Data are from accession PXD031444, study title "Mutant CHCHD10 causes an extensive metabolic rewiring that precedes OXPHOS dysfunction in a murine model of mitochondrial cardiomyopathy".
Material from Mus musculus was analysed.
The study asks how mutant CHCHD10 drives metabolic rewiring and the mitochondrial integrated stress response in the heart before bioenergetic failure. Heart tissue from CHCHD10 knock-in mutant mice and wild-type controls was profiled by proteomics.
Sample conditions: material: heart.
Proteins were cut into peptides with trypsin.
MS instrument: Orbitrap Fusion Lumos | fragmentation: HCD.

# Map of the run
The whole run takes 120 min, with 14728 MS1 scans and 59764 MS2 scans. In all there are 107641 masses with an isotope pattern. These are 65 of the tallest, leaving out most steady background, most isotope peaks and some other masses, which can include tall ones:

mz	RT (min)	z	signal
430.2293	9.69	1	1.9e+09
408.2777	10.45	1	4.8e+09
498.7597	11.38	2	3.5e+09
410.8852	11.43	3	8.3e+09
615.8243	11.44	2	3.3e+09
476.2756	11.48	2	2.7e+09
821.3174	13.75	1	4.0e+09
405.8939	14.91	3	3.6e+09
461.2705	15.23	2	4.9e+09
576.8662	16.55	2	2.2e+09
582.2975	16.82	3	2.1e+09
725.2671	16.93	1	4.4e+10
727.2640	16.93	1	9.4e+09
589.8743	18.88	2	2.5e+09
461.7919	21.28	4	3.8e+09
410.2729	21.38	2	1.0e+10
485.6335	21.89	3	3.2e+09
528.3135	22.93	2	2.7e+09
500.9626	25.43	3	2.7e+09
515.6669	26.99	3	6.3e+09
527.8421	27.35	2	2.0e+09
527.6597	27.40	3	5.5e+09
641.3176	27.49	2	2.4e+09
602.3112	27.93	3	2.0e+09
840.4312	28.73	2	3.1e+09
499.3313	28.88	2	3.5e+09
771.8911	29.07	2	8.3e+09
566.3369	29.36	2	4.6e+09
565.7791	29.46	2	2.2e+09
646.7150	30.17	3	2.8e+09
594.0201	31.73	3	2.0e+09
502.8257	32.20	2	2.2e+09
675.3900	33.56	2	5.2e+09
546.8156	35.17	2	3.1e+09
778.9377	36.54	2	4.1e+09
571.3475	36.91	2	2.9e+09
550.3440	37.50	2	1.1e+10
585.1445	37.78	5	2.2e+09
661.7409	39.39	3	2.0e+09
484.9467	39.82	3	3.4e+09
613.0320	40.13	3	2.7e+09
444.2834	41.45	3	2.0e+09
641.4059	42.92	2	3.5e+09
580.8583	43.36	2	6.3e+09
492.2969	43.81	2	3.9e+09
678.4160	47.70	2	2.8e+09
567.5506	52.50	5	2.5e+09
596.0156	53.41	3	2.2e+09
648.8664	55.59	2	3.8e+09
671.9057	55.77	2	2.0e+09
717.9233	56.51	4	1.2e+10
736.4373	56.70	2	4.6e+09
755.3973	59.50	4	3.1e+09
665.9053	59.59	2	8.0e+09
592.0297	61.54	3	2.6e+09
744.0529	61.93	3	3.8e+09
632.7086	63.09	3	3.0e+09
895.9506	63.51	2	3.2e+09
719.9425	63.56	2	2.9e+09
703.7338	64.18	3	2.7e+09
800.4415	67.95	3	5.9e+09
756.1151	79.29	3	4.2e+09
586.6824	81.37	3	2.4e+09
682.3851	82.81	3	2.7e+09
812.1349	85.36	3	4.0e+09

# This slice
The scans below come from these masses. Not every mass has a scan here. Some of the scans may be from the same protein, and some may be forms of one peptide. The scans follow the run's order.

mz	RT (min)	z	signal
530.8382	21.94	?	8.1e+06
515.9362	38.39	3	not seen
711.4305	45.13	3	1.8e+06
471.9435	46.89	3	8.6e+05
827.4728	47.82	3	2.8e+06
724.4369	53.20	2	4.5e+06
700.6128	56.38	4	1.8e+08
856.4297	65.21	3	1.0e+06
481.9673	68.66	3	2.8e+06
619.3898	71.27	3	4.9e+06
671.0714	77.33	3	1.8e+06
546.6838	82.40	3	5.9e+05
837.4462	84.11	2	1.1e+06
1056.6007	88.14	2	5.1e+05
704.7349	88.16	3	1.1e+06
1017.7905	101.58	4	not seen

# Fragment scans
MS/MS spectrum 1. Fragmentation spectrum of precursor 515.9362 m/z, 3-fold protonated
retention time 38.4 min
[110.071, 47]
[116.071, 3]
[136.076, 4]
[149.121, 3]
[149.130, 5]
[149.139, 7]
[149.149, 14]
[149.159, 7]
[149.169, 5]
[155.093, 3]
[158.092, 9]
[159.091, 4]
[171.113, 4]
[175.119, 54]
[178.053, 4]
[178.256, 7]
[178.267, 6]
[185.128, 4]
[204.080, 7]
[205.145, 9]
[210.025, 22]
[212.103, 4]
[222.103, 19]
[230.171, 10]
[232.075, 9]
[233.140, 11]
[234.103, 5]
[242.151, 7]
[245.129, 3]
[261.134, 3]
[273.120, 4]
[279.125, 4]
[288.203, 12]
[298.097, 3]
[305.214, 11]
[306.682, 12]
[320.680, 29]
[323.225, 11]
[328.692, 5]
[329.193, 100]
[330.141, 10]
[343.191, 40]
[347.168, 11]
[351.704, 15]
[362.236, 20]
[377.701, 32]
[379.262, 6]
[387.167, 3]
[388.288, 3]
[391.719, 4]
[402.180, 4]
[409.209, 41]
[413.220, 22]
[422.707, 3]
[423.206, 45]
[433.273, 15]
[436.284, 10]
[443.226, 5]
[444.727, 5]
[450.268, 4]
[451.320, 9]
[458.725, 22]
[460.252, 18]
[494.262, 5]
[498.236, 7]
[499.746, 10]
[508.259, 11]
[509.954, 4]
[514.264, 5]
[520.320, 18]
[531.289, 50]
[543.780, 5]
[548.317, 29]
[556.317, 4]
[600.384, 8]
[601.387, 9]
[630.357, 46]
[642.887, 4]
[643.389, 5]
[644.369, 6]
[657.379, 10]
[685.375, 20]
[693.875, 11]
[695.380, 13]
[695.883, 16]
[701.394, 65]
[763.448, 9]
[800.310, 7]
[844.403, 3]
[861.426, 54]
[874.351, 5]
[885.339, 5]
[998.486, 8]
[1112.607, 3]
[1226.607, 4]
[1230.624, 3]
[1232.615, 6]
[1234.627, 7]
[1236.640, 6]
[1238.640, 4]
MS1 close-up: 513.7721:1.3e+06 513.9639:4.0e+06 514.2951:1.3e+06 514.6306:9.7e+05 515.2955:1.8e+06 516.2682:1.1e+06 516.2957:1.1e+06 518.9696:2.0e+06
Peptide: (tmtpro)-GWHC(cam)AVALGDR
Conf.: confident, 99%
Protein: Kelch-like protein 31 (Klhl31, Q8BWA5)
Fragment assignments: H immonium (110.071), y1-NH3 (158.092), W immonium (159.091), int(AV) (171.113), y1 (175.119), int(AL) (185.128), int(C(cam)A-CO) (204.080), int(C(cam)A) (232.075), int(AVA) (242.151), y2-NH3 (273.120), int(HC(cam)) (298.097), intact tag (305.214), y3-NH3 (330.141), b3 2+ (343.191), y3 (347.168), b1 (362.236), int(C(cam)AVA) (402.180), y8-NH3 2+ (422.707), b4 2+ (423.206), y4-NH3 (443.226), b5 2+ (458.725), y4 (460.252), y9 2+ (499.746), b6 2+ (508.259), y5-NH3 (514.264), a2 (520.320), y5 (531.289), b7 2+ (543.780), b2 (548.317), y6 (630.357), a3 (657.379), b3 (685.375), y7 (701.394), y8-NH3 (844.403), y8 (861.426), y9 (998.486), b9-H2O (1238.640)

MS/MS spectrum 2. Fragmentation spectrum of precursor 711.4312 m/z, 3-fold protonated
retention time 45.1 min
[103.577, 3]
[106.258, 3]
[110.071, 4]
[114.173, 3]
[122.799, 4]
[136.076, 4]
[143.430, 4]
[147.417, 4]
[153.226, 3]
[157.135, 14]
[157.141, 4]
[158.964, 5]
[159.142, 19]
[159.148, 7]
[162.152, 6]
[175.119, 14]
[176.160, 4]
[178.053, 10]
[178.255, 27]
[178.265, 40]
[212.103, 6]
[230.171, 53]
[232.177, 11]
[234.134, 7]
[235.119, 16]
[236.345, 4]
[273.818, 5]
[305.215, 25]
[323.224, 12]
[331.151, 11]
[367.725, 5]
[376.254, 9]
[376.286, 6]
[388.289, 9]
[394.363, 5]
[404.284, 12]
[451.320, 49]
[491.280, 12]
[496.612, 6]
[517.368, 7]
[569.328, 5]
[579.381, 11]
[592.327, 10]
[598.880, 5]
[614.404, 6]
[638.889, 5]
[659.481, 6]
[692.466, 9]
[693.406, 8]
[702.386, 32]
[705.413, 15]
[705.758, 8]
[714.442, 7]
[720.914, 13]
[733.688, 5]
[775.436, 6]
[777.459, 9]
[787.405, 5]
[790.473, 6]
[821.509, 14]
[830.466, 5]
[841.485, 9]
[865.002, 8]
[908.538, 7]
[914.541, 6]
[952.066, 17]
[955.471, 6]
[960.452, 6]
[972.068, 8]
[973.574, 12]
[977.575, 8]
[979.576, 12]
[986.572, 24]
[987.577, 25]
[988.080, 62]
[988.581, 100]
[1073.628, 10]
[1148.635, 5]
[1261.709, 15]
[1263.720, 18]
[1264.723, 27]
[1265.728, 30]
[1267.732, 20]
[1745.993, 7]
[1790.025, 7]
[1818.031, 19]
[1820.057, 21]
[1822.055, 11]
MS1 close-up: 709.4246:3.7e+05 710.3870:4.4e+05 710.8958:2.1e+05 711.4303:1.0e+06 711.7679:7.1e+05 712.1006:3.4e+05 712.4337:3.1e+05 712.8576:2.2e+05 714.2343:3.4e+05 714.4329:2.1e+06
Peptide: (tmtpro)-ADTISK(tmtpro)SELQK(tmtpro)
Conf.: confident, 99%
Protein: Septin-10 (Septin10, Q8C650)
Fragment assignments: intact tag (305.215), b1 (376.254), y1 (451.320), b2 (491.280), y2 (579.381), b3 (592.327), y3 (692.466), b4 (705.413), prec-NH3 3+ (705.758), y7 2+ (714.442), b8 2+ (720.914), b9 2+ (777.459), y4 (821.509), b10 2+ (841.485), y5 (908.538)

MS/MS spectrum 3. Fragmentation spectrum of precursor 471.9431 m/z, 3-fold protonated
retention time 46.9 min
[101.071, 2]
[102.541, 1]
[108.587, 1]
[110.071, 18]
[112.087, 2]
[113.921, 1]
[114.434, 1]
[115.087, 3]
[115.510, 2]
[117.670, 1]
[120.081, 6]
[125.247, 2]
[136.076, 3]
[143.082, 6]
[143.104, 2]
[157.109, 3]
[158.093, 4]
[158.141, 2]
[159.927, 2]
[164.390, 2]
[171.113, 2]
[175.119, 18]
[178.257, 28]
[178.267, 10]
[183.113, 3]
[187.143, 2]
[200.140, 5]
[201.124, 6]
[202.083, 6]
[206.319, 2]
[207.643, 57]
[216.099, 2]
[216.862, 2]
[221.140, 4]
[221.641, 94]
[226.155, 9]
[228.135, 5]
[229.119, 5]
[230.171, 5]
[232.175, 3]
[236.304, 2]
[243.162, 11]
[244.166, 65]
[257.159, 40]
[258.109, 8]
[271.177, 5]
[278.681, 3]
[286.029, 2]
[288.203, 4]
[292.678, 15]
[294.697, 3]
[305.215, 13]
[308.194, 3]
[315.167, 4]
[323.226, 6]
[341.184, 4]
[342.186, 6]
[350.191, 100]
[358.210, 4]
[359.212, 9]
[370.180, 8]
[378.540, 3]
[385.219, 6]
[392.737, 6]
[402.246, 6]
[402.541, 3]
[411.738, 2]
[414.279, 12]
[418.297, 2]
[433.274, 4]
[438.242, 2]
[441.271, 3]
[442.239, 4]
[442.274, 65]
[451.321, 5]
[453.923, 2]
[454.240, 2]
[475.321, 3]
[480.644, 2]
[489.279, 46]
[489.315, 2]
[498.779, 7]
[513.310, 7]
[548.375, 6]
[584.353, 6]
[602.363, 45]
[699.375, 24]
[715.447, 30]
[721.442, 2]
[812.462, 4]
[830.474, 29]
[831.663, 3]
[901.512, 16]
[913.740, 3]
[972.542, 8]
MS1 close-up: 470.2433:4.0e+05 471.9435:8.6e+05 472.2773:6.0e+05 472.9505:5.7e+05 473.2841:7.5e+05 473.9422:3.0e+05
Peptide: (tmtpro)-HAADLLSNIR
Conf.: confident, 99%
Protein: Kelch-like protein 31 (Klhl31, Q8BWA5)
Fragment assignments: H immonium (110.071), R-NH3 immonium (112.087), int(AA-CO) (115.087), int(AA) (143.082), y1-H2O (157.109), y1-NH3 (158.093), y1 (175.119), int(LS-H2O) (183.113), int(NI-CO) (200.140), int(LS) (201.124), int(SN) (202.083), b1 2+ (221.641), int(NI) (228.135), int(DL) (229.119), b2 2+ (257.159), int(AAD) (258.109), y2-NH3 (271.177), y2 (288.203), b3 2+ (292.678), intact tag (305.215), int(LSN) (315.167), b4-H2O 2+ (341.184), b4 2+ (350.191), y3-NH3 (385.219), y3 (402.246), a1 (414.279), b1 (442.274), y4 (489.279), b2 (513.310), b3 (584.353), y5 (602.363), b4 (699.375), y6 (715.447), b5 (812.462), y7 (830.474), y8 (901.512), y9 (972.542)

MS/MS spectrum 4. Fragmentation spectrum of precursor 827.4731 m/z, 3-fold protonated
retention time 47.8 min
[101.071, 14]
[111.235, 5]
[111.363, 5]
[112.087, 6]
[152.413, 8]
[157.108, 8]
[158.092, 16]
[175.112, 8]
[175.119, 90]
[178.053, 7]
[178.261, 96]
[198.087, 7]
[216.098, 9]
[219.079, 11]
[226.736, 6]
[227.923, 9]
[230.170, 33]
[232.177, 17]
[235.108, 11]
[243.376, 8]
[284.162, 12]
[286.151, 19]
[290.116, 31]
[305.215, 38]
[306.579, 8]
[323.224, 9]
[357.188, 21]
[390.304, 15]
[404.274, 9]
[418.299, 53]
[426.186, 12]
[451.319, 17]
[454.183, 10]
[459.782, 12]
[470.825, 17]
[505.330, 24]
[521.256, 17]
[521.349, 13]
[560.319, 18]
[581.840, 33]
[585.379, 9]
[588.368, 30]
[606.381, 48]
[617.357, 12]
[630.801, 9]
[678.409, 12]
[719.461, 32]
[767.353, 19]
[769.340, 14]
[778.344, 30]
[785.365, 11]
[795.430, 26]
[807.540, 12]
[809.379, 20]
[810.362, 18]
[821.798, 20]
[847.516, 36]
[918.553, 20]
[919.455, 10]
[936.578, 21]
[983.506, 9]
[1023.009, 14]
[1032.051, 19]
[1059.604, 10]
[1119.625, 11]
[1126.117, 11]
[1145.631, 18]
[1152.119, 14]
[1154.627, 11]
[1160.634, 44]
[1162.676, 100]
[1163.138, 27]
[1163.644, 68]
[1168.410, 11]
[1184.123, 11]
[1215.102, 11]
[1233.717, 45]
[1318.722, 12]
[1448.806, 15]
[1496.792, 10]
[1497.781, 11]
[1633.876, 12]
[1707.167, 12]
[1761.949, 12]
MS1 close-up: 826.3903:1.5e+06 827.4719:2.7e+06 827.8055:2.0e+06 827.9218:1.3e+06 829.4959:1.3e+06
Peptide: (tmtpro)-ISTLQANSQAPEESIK(tmtpro)R
Conf.: confident, 99%
Protein: FH1/FH2 domain-containing protein 3 (Fhod3, Q76LL6)
Fragment assignments: Q immonium (101.071), R-NH3 immonium (112.087), y1-H2O (157.108), y1-NH3 (158.092), y1 (175.119), int(SQ-H2O) (198.087), int(SQ) (216.098), intact tag (305.215), a1 (390.304), y4 2+ (404.274), b1 (418.299), y5-H2O 2+ (459.782), b2 (505.330), y7 2+ (581.840), b3-H2O (588.368), b3 (606.381), y8 2+ (617.357), b4 (719.461), y4 (807.540), prec-NH3 3+ (821.798), b5 (847.516), b6 (918.553), y5 (936.578), y16 2+ (1032.051), b8 (1119.625), y7-NH3 (1145.631), y7 (1162.676), y8 (1233.717), b10 (1318.722), y10 (1448.806), y12 (1633.876), y13 (1761.949)

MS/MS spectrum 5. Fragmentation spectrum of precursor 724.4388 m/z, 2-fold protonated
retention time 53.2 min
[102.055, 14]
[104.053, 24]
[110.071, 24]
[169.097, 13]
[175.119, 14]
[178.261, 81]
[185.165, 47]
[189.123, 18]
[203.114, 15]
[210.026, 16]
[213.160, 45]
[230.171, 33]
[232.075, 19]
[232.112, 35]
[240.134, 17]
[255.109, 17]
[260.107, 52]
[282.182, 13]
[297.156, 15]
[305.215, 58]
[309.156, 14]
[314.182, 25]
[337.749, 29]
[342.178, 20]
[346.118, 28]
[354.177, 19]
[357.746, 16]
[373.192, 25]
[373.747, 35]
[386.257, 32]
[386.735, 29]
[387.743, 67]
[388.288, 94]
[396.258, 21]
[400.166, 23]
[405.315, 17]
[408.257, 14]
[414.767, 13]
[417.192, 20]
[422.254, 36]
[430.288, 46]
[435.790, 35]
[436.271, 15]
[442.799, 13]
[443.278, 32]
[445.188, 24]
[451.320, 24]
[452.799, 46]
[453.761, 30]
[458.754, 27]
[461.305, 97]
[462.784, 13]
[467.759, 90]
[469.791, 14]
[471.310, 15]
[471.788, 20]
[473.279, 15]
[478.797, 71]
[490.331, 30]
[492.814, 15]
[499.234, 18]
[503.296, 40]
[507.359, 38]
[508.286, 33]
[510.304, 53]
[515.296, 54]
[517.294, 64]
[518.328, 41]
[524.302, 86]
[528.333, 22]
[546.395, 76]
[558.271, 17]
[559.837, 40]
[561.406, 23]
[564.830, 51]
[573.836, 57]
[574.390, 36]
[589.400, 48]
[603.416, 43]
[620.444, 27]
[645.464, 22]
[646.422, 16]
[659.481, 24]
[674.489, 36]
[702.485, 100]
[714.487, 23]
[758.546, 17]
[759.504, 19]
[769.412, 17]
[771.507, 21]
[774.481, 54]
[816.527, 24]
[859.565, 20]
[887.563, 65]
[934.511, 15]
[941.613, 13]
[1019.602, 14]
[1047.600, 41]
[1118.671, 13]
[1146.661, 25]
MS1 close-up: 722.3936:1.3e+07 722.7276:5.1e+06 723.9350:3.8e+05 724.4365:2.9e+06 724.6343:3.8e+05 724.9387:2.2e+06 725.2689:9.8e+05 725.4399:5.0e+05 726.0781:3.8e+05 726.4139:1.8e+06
Peptide: IK(tmtpro)GVGGAC(cam)VLVA
Conf.: confident, 99%
Protein: Large ribosomal subunit protein uL15 (Rpl27a, P14115)
Fragment assignments: y2 (189.123), intact tag (305.215), int(GGAC(cam)) (346.118), int(C(cam)VL) (373.192), b8-H2O 2+ (515.296), b8 2+ (524.302), b2 (546.395), b9-H2O 2+ (564.830), b9 2+ (573.836), int(K(tmtpro)GV) (589.400), b3 (603.416), int(K(tmtpro)GVG) (646.422), a4 (674.489), b4 (702.485), b5 (759.504), b6 (816.527), a7 (859.565), b7 (887.563), a8 (1019.602), b8 (1047.600), a9 (1118.671), b9 (1146.661)

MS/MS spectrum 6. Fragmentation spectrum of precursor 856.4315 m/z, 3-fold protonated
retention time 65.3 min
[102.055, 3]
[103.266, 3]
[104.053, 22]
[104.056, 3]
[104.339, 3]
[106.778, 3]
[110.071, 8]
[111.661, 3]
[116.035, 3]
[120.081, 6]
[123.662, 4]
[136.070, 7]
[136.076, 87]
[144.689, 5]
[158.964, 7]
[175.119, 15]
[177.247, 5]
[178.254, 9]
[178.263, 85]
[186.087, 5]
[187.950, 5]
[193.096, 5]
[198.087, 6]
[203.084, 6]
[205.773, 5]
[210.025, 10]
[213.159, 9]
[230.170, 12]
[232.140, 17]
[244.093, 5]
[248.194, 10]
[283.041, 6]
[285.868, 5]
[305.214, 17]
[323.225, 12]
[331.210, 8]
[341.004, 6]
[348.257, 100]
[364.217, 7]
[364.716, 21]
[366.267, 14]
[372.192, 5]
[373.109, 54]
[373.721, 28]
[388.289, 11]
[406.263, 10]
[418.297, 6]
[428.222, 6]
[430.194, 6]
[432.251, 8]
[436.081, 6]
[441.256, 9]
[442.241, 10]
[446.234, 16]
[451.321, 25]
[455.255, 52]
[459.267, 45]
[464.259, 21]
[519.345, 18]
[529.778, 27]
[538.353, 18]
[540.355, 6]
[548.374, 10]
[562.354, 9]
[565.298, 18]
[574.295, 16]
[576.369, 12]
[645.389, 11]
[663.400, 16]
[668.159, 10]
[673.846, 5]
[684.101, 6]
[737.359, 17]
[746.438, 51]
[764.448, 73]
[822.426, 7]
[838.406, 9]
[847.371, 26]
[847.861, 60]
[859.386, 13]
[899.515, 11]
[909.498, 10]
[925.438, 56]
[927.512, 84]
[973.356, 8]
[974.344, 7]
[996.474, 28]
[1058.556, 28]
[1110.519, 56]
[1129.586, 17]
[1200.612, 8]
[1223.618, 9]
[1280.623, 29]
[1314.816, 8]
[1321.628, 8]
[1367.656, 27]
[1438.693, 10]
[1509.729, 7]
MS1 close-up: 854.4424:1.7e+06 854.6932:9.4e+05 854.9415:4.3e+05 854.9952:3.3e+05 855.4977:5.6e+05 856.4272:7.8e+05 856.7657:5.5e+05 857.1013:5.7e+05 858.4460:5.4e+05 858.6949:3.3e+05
Peptide: (tmtpro)-TIGSTYMAASGLNASTYDQVGR
Conf.: confident, 99%
Protein: Adenylate cyclase type 6 (Adcy6, Q01341)
Fragment assignments: M immonium (104.053), Y immonium (136.076), y1 (175.119), int(NA) (186.087), int(MA) (203.084), y2 (232.140), int(DQ) (244.093), intact tag (305.214), y3 (331.210), b1 (406.263), y4-H2O (441.256), y4-NH3 (442.241), y4 (459.267), b2 (519.345), a3 (548.374), y5 (574.295), b3 (576.369), b4-H2O (645.389), b4 (663.400), y6 (737.359), b5-H2O (746.438), b5 (764.448), y7 (838.406), a6 (899.515), b6-H2O (909.498), y8 (925.438), b6 (927.512), y9 (996.474), b7 (1058.556), y10 (1110.519), b8 (1129.586), y12 (1280.623), y13 (1367.656), y14 (1438.693), y15 (1509.729)

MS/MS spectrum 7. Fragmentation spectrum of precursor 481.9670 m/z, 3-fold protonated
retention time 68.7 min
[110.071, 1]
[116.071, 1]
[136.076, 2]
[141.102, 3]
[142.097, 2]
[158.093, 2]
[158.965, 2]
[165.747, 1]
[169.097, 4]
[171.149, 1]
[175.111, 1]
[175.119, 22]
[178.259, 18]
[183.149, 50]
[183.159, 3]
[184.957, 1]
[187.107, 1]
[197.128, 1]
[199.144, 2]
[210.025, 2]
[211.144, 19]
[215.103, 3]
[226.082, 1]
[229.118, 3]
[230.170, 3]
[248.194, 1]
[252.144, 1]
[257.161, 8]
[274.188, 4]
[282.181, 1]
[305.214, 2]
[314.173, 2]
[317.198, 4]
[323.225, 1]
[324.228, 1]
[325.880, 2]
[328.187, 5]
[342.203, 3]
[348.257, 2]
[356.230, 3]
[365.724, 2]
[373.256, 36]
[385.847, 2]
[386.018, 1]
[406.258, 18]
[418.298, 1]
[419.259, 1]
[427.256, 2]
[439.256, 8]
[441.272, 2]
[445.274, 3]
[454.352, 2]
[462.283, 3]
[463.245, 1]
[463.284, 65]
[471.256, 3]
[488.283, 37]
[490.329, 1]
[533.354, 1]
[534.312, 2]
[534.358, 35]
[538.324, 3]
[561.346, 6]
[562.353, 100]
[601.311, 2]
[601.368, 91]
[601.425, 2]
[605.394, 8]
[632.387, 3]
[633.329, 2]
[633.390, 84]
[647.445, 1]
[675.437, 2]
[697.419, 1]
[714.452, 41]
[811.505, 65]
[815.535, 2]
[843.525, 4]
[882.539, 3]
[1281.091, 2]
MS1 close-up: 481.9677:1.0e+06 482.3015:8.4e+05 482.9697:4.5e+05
Peptide: (tmtpro)-TGVAPIIDVVR
Conf.: confident, 99%
Protein: Large ribosomal subunit protein uL15 (Rpl27a, P14115)
Fragment assignments: int(AP-CO) (141.102), y1-NH3 (158.093), int(AP) (169.097), int(VV-CO) (171.149), y1 (175.119), int(PI-CO) (183.149), int(DV-CO) (187.107), int(VV) (199.144), int(PI) (211.144), int(DV) (215.103), int(ID) (229.118), y2-NH3 (257.161), y2 (274.188), int(API) (282.181), intact tag (305.214), int(DVV) (314.173), int(PII) (324.228), int(IDV) (328.187), int(IID) (342.203), y3-NH3 (356.230), y3 (373.256), b1 (406.258), int(IDVV) (427.256), int(PIID) (439.256), int(IIDV) (441.272), b2-H2O (445.274), b2 (463.284), y4-NH3 (471.256), y4 (488.283), a3 (534.358), int(PIIDV) (538.324), b3 (562.353), y5 (601.368), a4 (605.394), b4 (633.390), y6-NH3 (697.419), y6 (714.452), y7 (811.505), a6 (815.535), b6 (843.525), y8 (882.539)

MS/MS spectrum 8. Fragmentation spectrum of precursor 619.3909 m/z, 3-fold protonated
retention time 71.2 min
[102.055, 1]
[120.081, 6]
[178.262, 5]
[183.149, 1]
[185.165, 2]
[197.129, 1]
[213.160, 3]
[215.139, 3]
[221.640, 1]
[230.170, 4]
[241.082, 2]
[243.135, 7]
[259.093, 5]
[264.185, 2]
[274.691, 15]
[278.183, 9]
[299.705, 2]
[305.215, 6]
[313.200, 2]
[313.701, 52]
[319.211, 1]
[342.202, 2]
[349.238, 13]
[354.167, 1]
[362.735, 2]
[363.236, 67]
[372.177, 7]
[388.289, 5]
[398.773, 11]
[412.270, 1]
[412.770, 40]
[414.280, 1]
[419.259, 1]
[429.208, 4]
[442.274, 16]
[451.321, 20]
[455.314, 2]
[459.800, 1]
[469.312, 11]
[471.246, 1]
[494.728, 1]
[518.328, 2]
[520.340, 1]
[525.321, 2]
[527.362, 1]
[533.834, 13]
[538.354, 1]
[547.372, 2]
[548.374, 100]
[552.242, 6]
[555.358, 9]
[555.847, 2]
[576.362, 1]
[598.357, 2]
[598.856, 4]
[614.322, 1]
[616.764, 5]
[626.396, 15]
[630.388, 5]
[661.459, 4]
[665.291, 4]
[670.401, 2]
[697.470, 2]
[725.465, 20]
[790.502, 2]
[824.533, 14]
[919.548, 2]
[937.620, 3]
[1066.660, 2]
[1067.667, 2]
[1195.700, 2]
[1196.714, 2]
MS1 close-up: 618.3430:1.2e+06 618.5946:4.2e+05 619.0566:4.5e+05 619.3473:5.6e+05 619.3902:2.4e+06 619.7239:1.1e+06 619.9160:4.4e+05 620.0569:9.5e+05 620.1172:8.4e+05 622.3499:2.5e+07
Peptide: (tmtpro)-HIAVVLEEIPK(tmtpro)
Conf.: confident, 99%
Protein: Syntaxin-binding protein 3 (Stxbp3, Q60770)
Fragment assignments: E immonium (102.055), int(VL-CO) (185.165), int(VL) (213.160), int(LE-CO) (215.139), b1 2+ (221.640), int(EE-H2O) (241.082), int(LE) (243.135), int(EE) (259.093), y2 2+ (274.691), b2 2+ (278.183), intact tag (305.215), b3 2+ (313.701), int(VLE) (342.202), int(LEE-H2O) (354.167), b4 2+ (363.236), int(LEE) (372.177), b5 2+ (412.770), a1 (414.280), b1 (442.274), y1 (451.321), b6 2+ (469.312), int(VLEE) (471.246), a2 (527.362), b7 2+ (533.834), y2 (548.374), b2 (555.358), b8 2+ (598.357), b3 (626.396), y3 (661.459), a4 (697.470), b4 (725.465), y4 (790.502), b5 (824.533), y5 (919.548), b6 (937.620), b7 (1066.660), b7 isotope (1067.667), b8 (1195.700)

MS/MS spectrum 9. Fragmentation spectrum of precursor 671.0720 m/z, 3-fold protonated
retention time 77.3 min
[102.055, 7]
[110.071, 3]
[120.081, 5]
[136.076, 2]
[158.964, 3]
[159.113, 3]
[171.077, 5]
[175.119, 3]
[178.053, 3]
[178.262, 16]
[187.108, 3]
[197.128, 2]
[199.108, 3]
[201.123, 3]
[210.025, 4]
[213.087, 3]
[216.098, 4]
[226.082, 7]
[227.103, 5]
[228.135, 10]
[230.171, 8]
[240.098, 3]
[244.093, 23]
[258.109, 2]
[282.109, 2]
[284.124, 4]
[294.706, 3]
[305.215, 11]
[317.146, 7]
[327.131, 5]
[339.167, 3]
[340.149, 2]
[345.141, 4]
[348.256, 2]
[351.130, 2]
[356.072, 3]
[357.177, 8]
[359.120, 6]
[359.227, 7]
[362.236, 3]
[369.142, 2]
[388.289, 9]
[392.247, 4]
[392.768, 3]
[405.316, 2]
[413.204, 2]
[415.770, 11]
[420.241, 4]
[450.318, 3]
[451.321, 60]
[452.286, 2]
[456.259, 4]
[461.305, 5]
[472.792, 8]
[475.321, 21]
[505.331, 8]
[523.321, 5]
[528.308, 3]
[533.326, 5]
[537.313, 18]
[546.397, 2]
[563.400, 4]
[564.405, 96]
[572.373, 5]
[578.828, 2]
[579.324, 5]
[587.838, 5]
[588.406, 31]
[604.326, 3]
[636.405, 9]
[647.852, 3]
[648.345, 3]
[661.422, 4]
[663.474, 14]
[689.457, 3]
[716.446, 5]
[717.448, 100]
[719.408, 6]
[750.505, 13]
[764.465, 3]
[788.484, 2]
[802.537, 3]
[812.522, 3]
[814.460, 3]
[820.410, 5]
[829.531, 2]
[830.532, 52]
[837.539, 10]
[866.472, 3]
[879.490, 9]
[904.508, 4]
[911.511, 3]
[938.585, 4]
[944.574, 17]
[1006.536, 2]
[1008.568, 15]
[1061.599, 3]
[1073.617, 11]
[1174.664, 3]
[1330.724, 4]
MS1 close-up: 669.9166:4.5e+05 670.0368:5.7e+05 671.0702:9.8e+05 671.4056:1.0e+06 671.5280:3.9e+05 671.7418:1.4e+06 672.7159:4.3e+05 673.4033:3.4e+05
Peptide: (tmtpro)-GILEINETSSVLK(tmtpro)
Conf.: confident, 99%
Protein: Myeloid cell nuclear differentiation antigen-like protein (Mndal, D0QMC3)
Fragment assignments: E immonium (102.055), int(SV-CO) (159.113), int(SV) (187.108), int(NE-CO) (216.098), int(NE-H2O) (226.082), int(IN) (228.135), int(NE) (244.093), intact tag (305.215), int(NET-H2O) (327.131), int(EIN-H2O) (339.167), int(NET) (345.141), int(EIN) (357.177), b1 (362.236), y1 (451.321), b2 (475.321), y2-H2O (546.397), y2 (564.405), b3 (588.406), y3 (663.474), a4 (689.457), b4 (717.448), y4 (750.505), a5 (802.537), b5-H2O (812.522), b5 (830.532), y5 (837.539), y6 (938.585), b6 (944.574), b7 (1073.617), b8 (1174.664), b10-H2O (1330.724)

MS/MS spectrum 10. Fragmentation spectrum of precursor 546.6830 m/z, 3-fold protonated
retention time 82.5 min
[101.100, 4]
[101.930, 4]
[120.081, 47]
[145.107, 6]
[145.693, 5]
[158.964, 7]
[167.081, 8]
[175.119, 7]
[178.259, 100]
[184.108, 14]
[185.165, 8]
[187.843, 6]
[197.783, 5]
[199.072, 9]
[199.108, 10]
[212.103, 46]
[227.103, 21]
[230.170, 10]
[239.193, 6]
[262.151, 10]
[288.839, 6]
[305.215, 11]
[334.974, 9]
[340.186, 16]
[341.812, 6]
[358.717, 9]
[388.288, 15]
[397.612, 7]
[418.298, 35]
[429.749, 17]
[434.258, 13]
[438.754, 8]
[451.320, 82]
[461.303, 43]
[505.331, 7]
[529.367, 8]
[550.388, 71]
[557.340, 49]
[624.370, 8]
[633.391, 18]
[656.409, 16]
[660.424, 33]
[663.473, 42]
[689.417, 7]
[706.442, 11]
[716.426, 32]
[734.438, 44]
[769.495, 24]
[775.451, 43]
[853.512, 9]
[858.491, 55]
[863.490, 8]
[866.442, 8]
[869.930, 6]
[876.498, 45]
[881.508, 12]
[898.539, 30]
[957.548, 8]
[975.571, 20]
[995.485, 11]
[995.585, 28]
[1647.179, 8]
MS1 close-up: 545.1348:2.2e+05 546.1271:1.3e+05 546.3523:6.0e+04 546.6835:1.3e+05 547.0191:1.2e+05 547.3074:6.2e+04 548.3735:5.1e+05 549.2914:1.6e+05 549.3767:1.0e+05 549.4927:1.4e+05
Peptide: (tmtpro)-ELIDTVLVK(tmtpro)
Conf.: confident, 99%
Protein: Baculoviral IAP repeat-containing protein 2 (Birc2, Q62210)
Fragment assignments: intact tag (305.215), b1 (434.258), y1 (451.320), y2 (550.388), b3 (660.424), y3 (663.473), b4 (775.451), b5-H2O (858.491), b5 (876.498), b6 (975.571)

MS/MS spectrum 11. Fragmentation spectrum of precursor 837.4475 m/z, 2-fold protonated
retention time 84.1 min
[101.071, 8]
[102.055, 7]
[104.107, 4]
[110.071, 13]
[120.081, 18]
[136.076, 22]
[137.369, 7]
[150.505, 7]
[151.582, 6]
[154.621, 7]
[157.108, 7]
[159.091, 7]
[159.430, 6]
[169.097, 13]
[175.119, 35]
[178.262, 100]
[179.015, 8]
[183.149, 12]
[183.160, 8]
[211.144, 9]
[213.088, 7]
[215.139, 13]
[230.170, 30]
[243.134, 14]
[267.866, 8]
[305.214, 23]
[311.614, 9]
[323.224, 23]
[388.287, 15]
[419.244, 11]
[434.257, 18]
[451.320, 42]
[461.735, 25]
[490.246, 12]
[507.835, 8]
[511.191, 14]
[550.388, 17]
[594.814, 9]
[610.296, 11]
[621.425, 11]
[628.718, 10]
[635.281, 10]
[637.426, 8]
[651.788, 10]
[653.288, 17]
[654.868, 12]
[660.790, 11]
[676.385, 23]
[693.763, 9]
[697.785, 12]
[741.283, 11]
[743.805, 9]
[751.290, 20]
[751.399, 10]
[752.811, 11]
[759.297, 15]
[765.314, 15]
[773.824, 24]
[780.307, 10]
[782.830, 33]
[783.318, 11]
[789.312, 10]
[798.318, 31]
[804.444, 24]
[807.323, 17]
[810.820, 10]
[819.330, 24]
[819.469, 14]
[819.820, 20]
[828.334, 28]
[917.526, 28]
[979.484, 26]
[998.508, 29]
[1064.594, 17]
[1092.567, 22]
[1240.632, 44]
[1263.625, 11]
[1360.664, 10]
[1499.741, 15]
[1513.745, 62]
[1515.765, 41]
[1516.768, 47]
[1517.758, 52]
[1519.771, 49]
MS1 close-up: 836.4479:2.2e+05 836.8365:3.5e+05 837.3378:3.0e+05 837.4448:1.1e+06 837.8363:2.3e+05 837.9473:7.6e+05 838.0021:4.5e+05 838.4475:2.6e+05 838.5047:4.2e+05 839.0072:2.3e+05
Peptide: (tmtpro)-ELEQLFSQYGR
Conf.: confident, 99%
Protein: ELAV-like protein 4 (Elavl4, Q61701) (or a close relative)
Fragment assignments: Q immonium (101.071), E immonium (102.055), F immonium (120.081), Y immonium (136.076), y1-H2O (157.108), y1 (175.119), intact tag (305.214), b1 (434.257), y5 (610.296), b3 (676.385), b4 (804.444), b5 (917.526), y8 (998.508), b6 (1064.594), y10 (1240.632)

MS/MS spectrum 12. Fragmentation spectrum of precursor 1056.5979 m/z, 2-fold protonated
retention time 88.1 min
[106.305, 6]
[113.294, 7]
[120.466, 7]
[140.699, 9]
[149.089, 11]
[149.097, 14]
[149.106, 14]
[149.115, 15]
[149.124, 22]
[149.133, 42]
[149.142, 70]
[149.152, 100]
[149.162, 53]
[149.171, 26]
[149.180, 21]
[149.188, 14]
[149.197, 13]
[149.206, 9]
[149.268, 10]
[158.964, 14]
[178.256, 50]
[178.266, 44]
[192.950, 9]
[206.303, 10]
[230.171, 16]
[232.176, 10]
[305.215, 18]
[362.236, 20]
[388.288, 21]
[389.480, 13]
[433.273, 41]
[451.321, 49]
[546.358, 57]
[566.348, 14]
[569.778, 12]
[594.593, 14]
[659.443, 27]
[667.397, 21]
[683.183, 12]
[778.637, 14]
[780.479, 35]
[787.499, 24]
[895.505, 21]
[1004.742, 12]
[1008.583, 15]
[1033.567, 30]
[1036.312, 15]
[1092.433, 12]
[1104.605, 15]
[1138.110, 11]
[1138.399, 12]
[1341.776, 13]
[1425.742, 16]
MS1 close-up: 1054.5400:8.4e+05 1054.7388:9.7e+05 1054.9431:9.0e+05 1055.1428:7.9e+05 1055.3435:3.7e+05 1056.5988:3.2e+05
Peptide: (tmtpro)-GALLQMDAIDLTDK(tmtpro)
Conf.: confident, 99%
Protein: Apoptosis-associated speck-like protein containing a CARD (Pycard, Q9EPB4)
Fragment assignments: intact tag (305.215), b1 (362.236), b2 (433.273), y1 (451.321), b3 (546.358), y2 (566.348), b4 (659.443), y3 (667.397), y4 (780.479), b5 (787.499), y5 (895.505), y6 (1008.583), b7 (1033.567), b8 (1104.605)

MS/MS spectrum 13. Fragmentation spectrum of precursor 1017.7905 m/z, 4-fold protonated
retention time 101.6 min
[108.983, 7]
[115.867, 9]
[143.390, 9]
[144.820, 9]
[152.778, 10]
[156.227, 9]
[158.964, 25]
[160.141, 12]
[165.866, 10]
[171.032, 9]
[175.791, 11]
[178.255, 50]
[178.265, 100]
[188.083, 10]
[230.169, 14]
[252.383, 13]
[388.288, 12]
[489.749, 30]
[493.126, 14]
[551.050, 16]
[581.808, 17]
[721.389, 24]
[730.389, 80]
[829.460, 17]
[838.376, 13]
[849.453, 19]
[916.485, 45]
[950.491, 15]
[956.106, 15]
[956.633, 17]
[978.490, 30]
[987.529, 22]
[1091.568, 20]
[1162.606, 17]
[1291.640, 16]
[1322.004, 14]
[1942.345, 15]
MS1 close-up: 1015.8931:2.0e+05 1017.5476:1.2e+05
Peptide: (tmtpro)-DMGLQELAEQLQTTK(tmtpro)EESGAVAAAASVPAQSTAR at M+1
Conf.: fairly confident, 90%
Protein: Apoptosis-associated speck-like protein containing a CARD (Pycard, Q9EPB4)
Fragment assignments: b4 (721.389), y7 (730.389), y8 (829.460), b5 (849.453), y9 (916.485), a6 (950.491), b6 (978.490), y10 (987.529), b7 (1091.568), b8 (1162.606), b9 (1291.640)

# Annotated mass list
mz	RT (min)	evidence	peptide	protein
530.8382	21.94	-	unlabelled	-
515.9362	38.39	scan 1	(tmtpro)-GWHC(cam)AVALGDR	Klhl31
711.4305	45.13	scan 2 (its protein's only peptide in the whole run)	(tmtpro)-ADTISK(tmtpro)SELQK(tmtpro)	Septin10 (rests on one peptide)
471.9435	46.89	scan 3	(tmtpro)-HAADLLSNIR	Klhl31
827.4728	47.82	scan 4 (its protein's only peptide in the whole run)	(tmtpro)-ISTLQANSQAPEESIK(tmtpro)R	Fhod3 (rests on one peptide)
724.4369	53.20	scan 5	IK(tmtpro)GVGGAC(cam)VLVA	Rpl27a
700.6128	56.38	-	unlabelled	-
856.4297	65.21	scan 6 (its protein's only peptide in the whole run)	(tmtpro)-TIGSTYMAASGLNASTYDQVGR	Adcy6 (rests on one peptide)
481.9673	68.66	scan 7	(tmtpro)-TGVAPIIDVVR	Rpl27a
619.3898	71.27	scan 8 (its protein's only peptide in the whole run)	(tmtpro)-HIAVVLEEIPK(tmtpro)	Stxbp3 (rests on one peptide)
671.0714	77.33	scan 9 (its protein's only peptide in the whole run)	(tmtpro)-GILEINETSSVLK(tmtpro)	Mndal (rests on one peptide)
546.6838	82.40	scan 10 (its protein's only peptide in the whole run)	(tmtpro)-ELIDTVLVK(tmtpro)	Birc2 (rests on one peptide)
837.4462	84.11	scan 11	(tmtpro)-ELEQLFSQYGR	Elavl4 (or a close relative)
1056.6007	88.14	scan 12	(tmtpro)-GALLQMDAIDLTDK(tmtpro)	Pycard
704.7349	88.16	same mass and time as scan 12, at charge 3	(tmtpro)-GALLQMDAIDLTDK(tmtpro)	Pycard
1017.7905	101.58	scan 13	(tmtpro)-DMGLQELAEQLQTTK(tmtpro)EESGAVAAAASVPAQSTAR at M+1	Pycard

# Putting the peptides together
- Scans 1 and 3: 2 peptides of Kelch-like protein 31 (Klhl31, Q8BWA5). These scans cover residues 250-259 and 504-514 of its 634 residues.
- Scans 5 and 7: 2 peptides of Large ribosomal subunit protein uL15 (Rpl27a, P14115). These scans cover residues 95-105 and 137-148 of its 148 residues.
- Scans 12 and 13: 2 peptides of Apoptosis-associated speck-like protein containing a CARD (Pycard, Q9EPB4). These scans cover residues 42-55 and 75-108 of its 193 residues.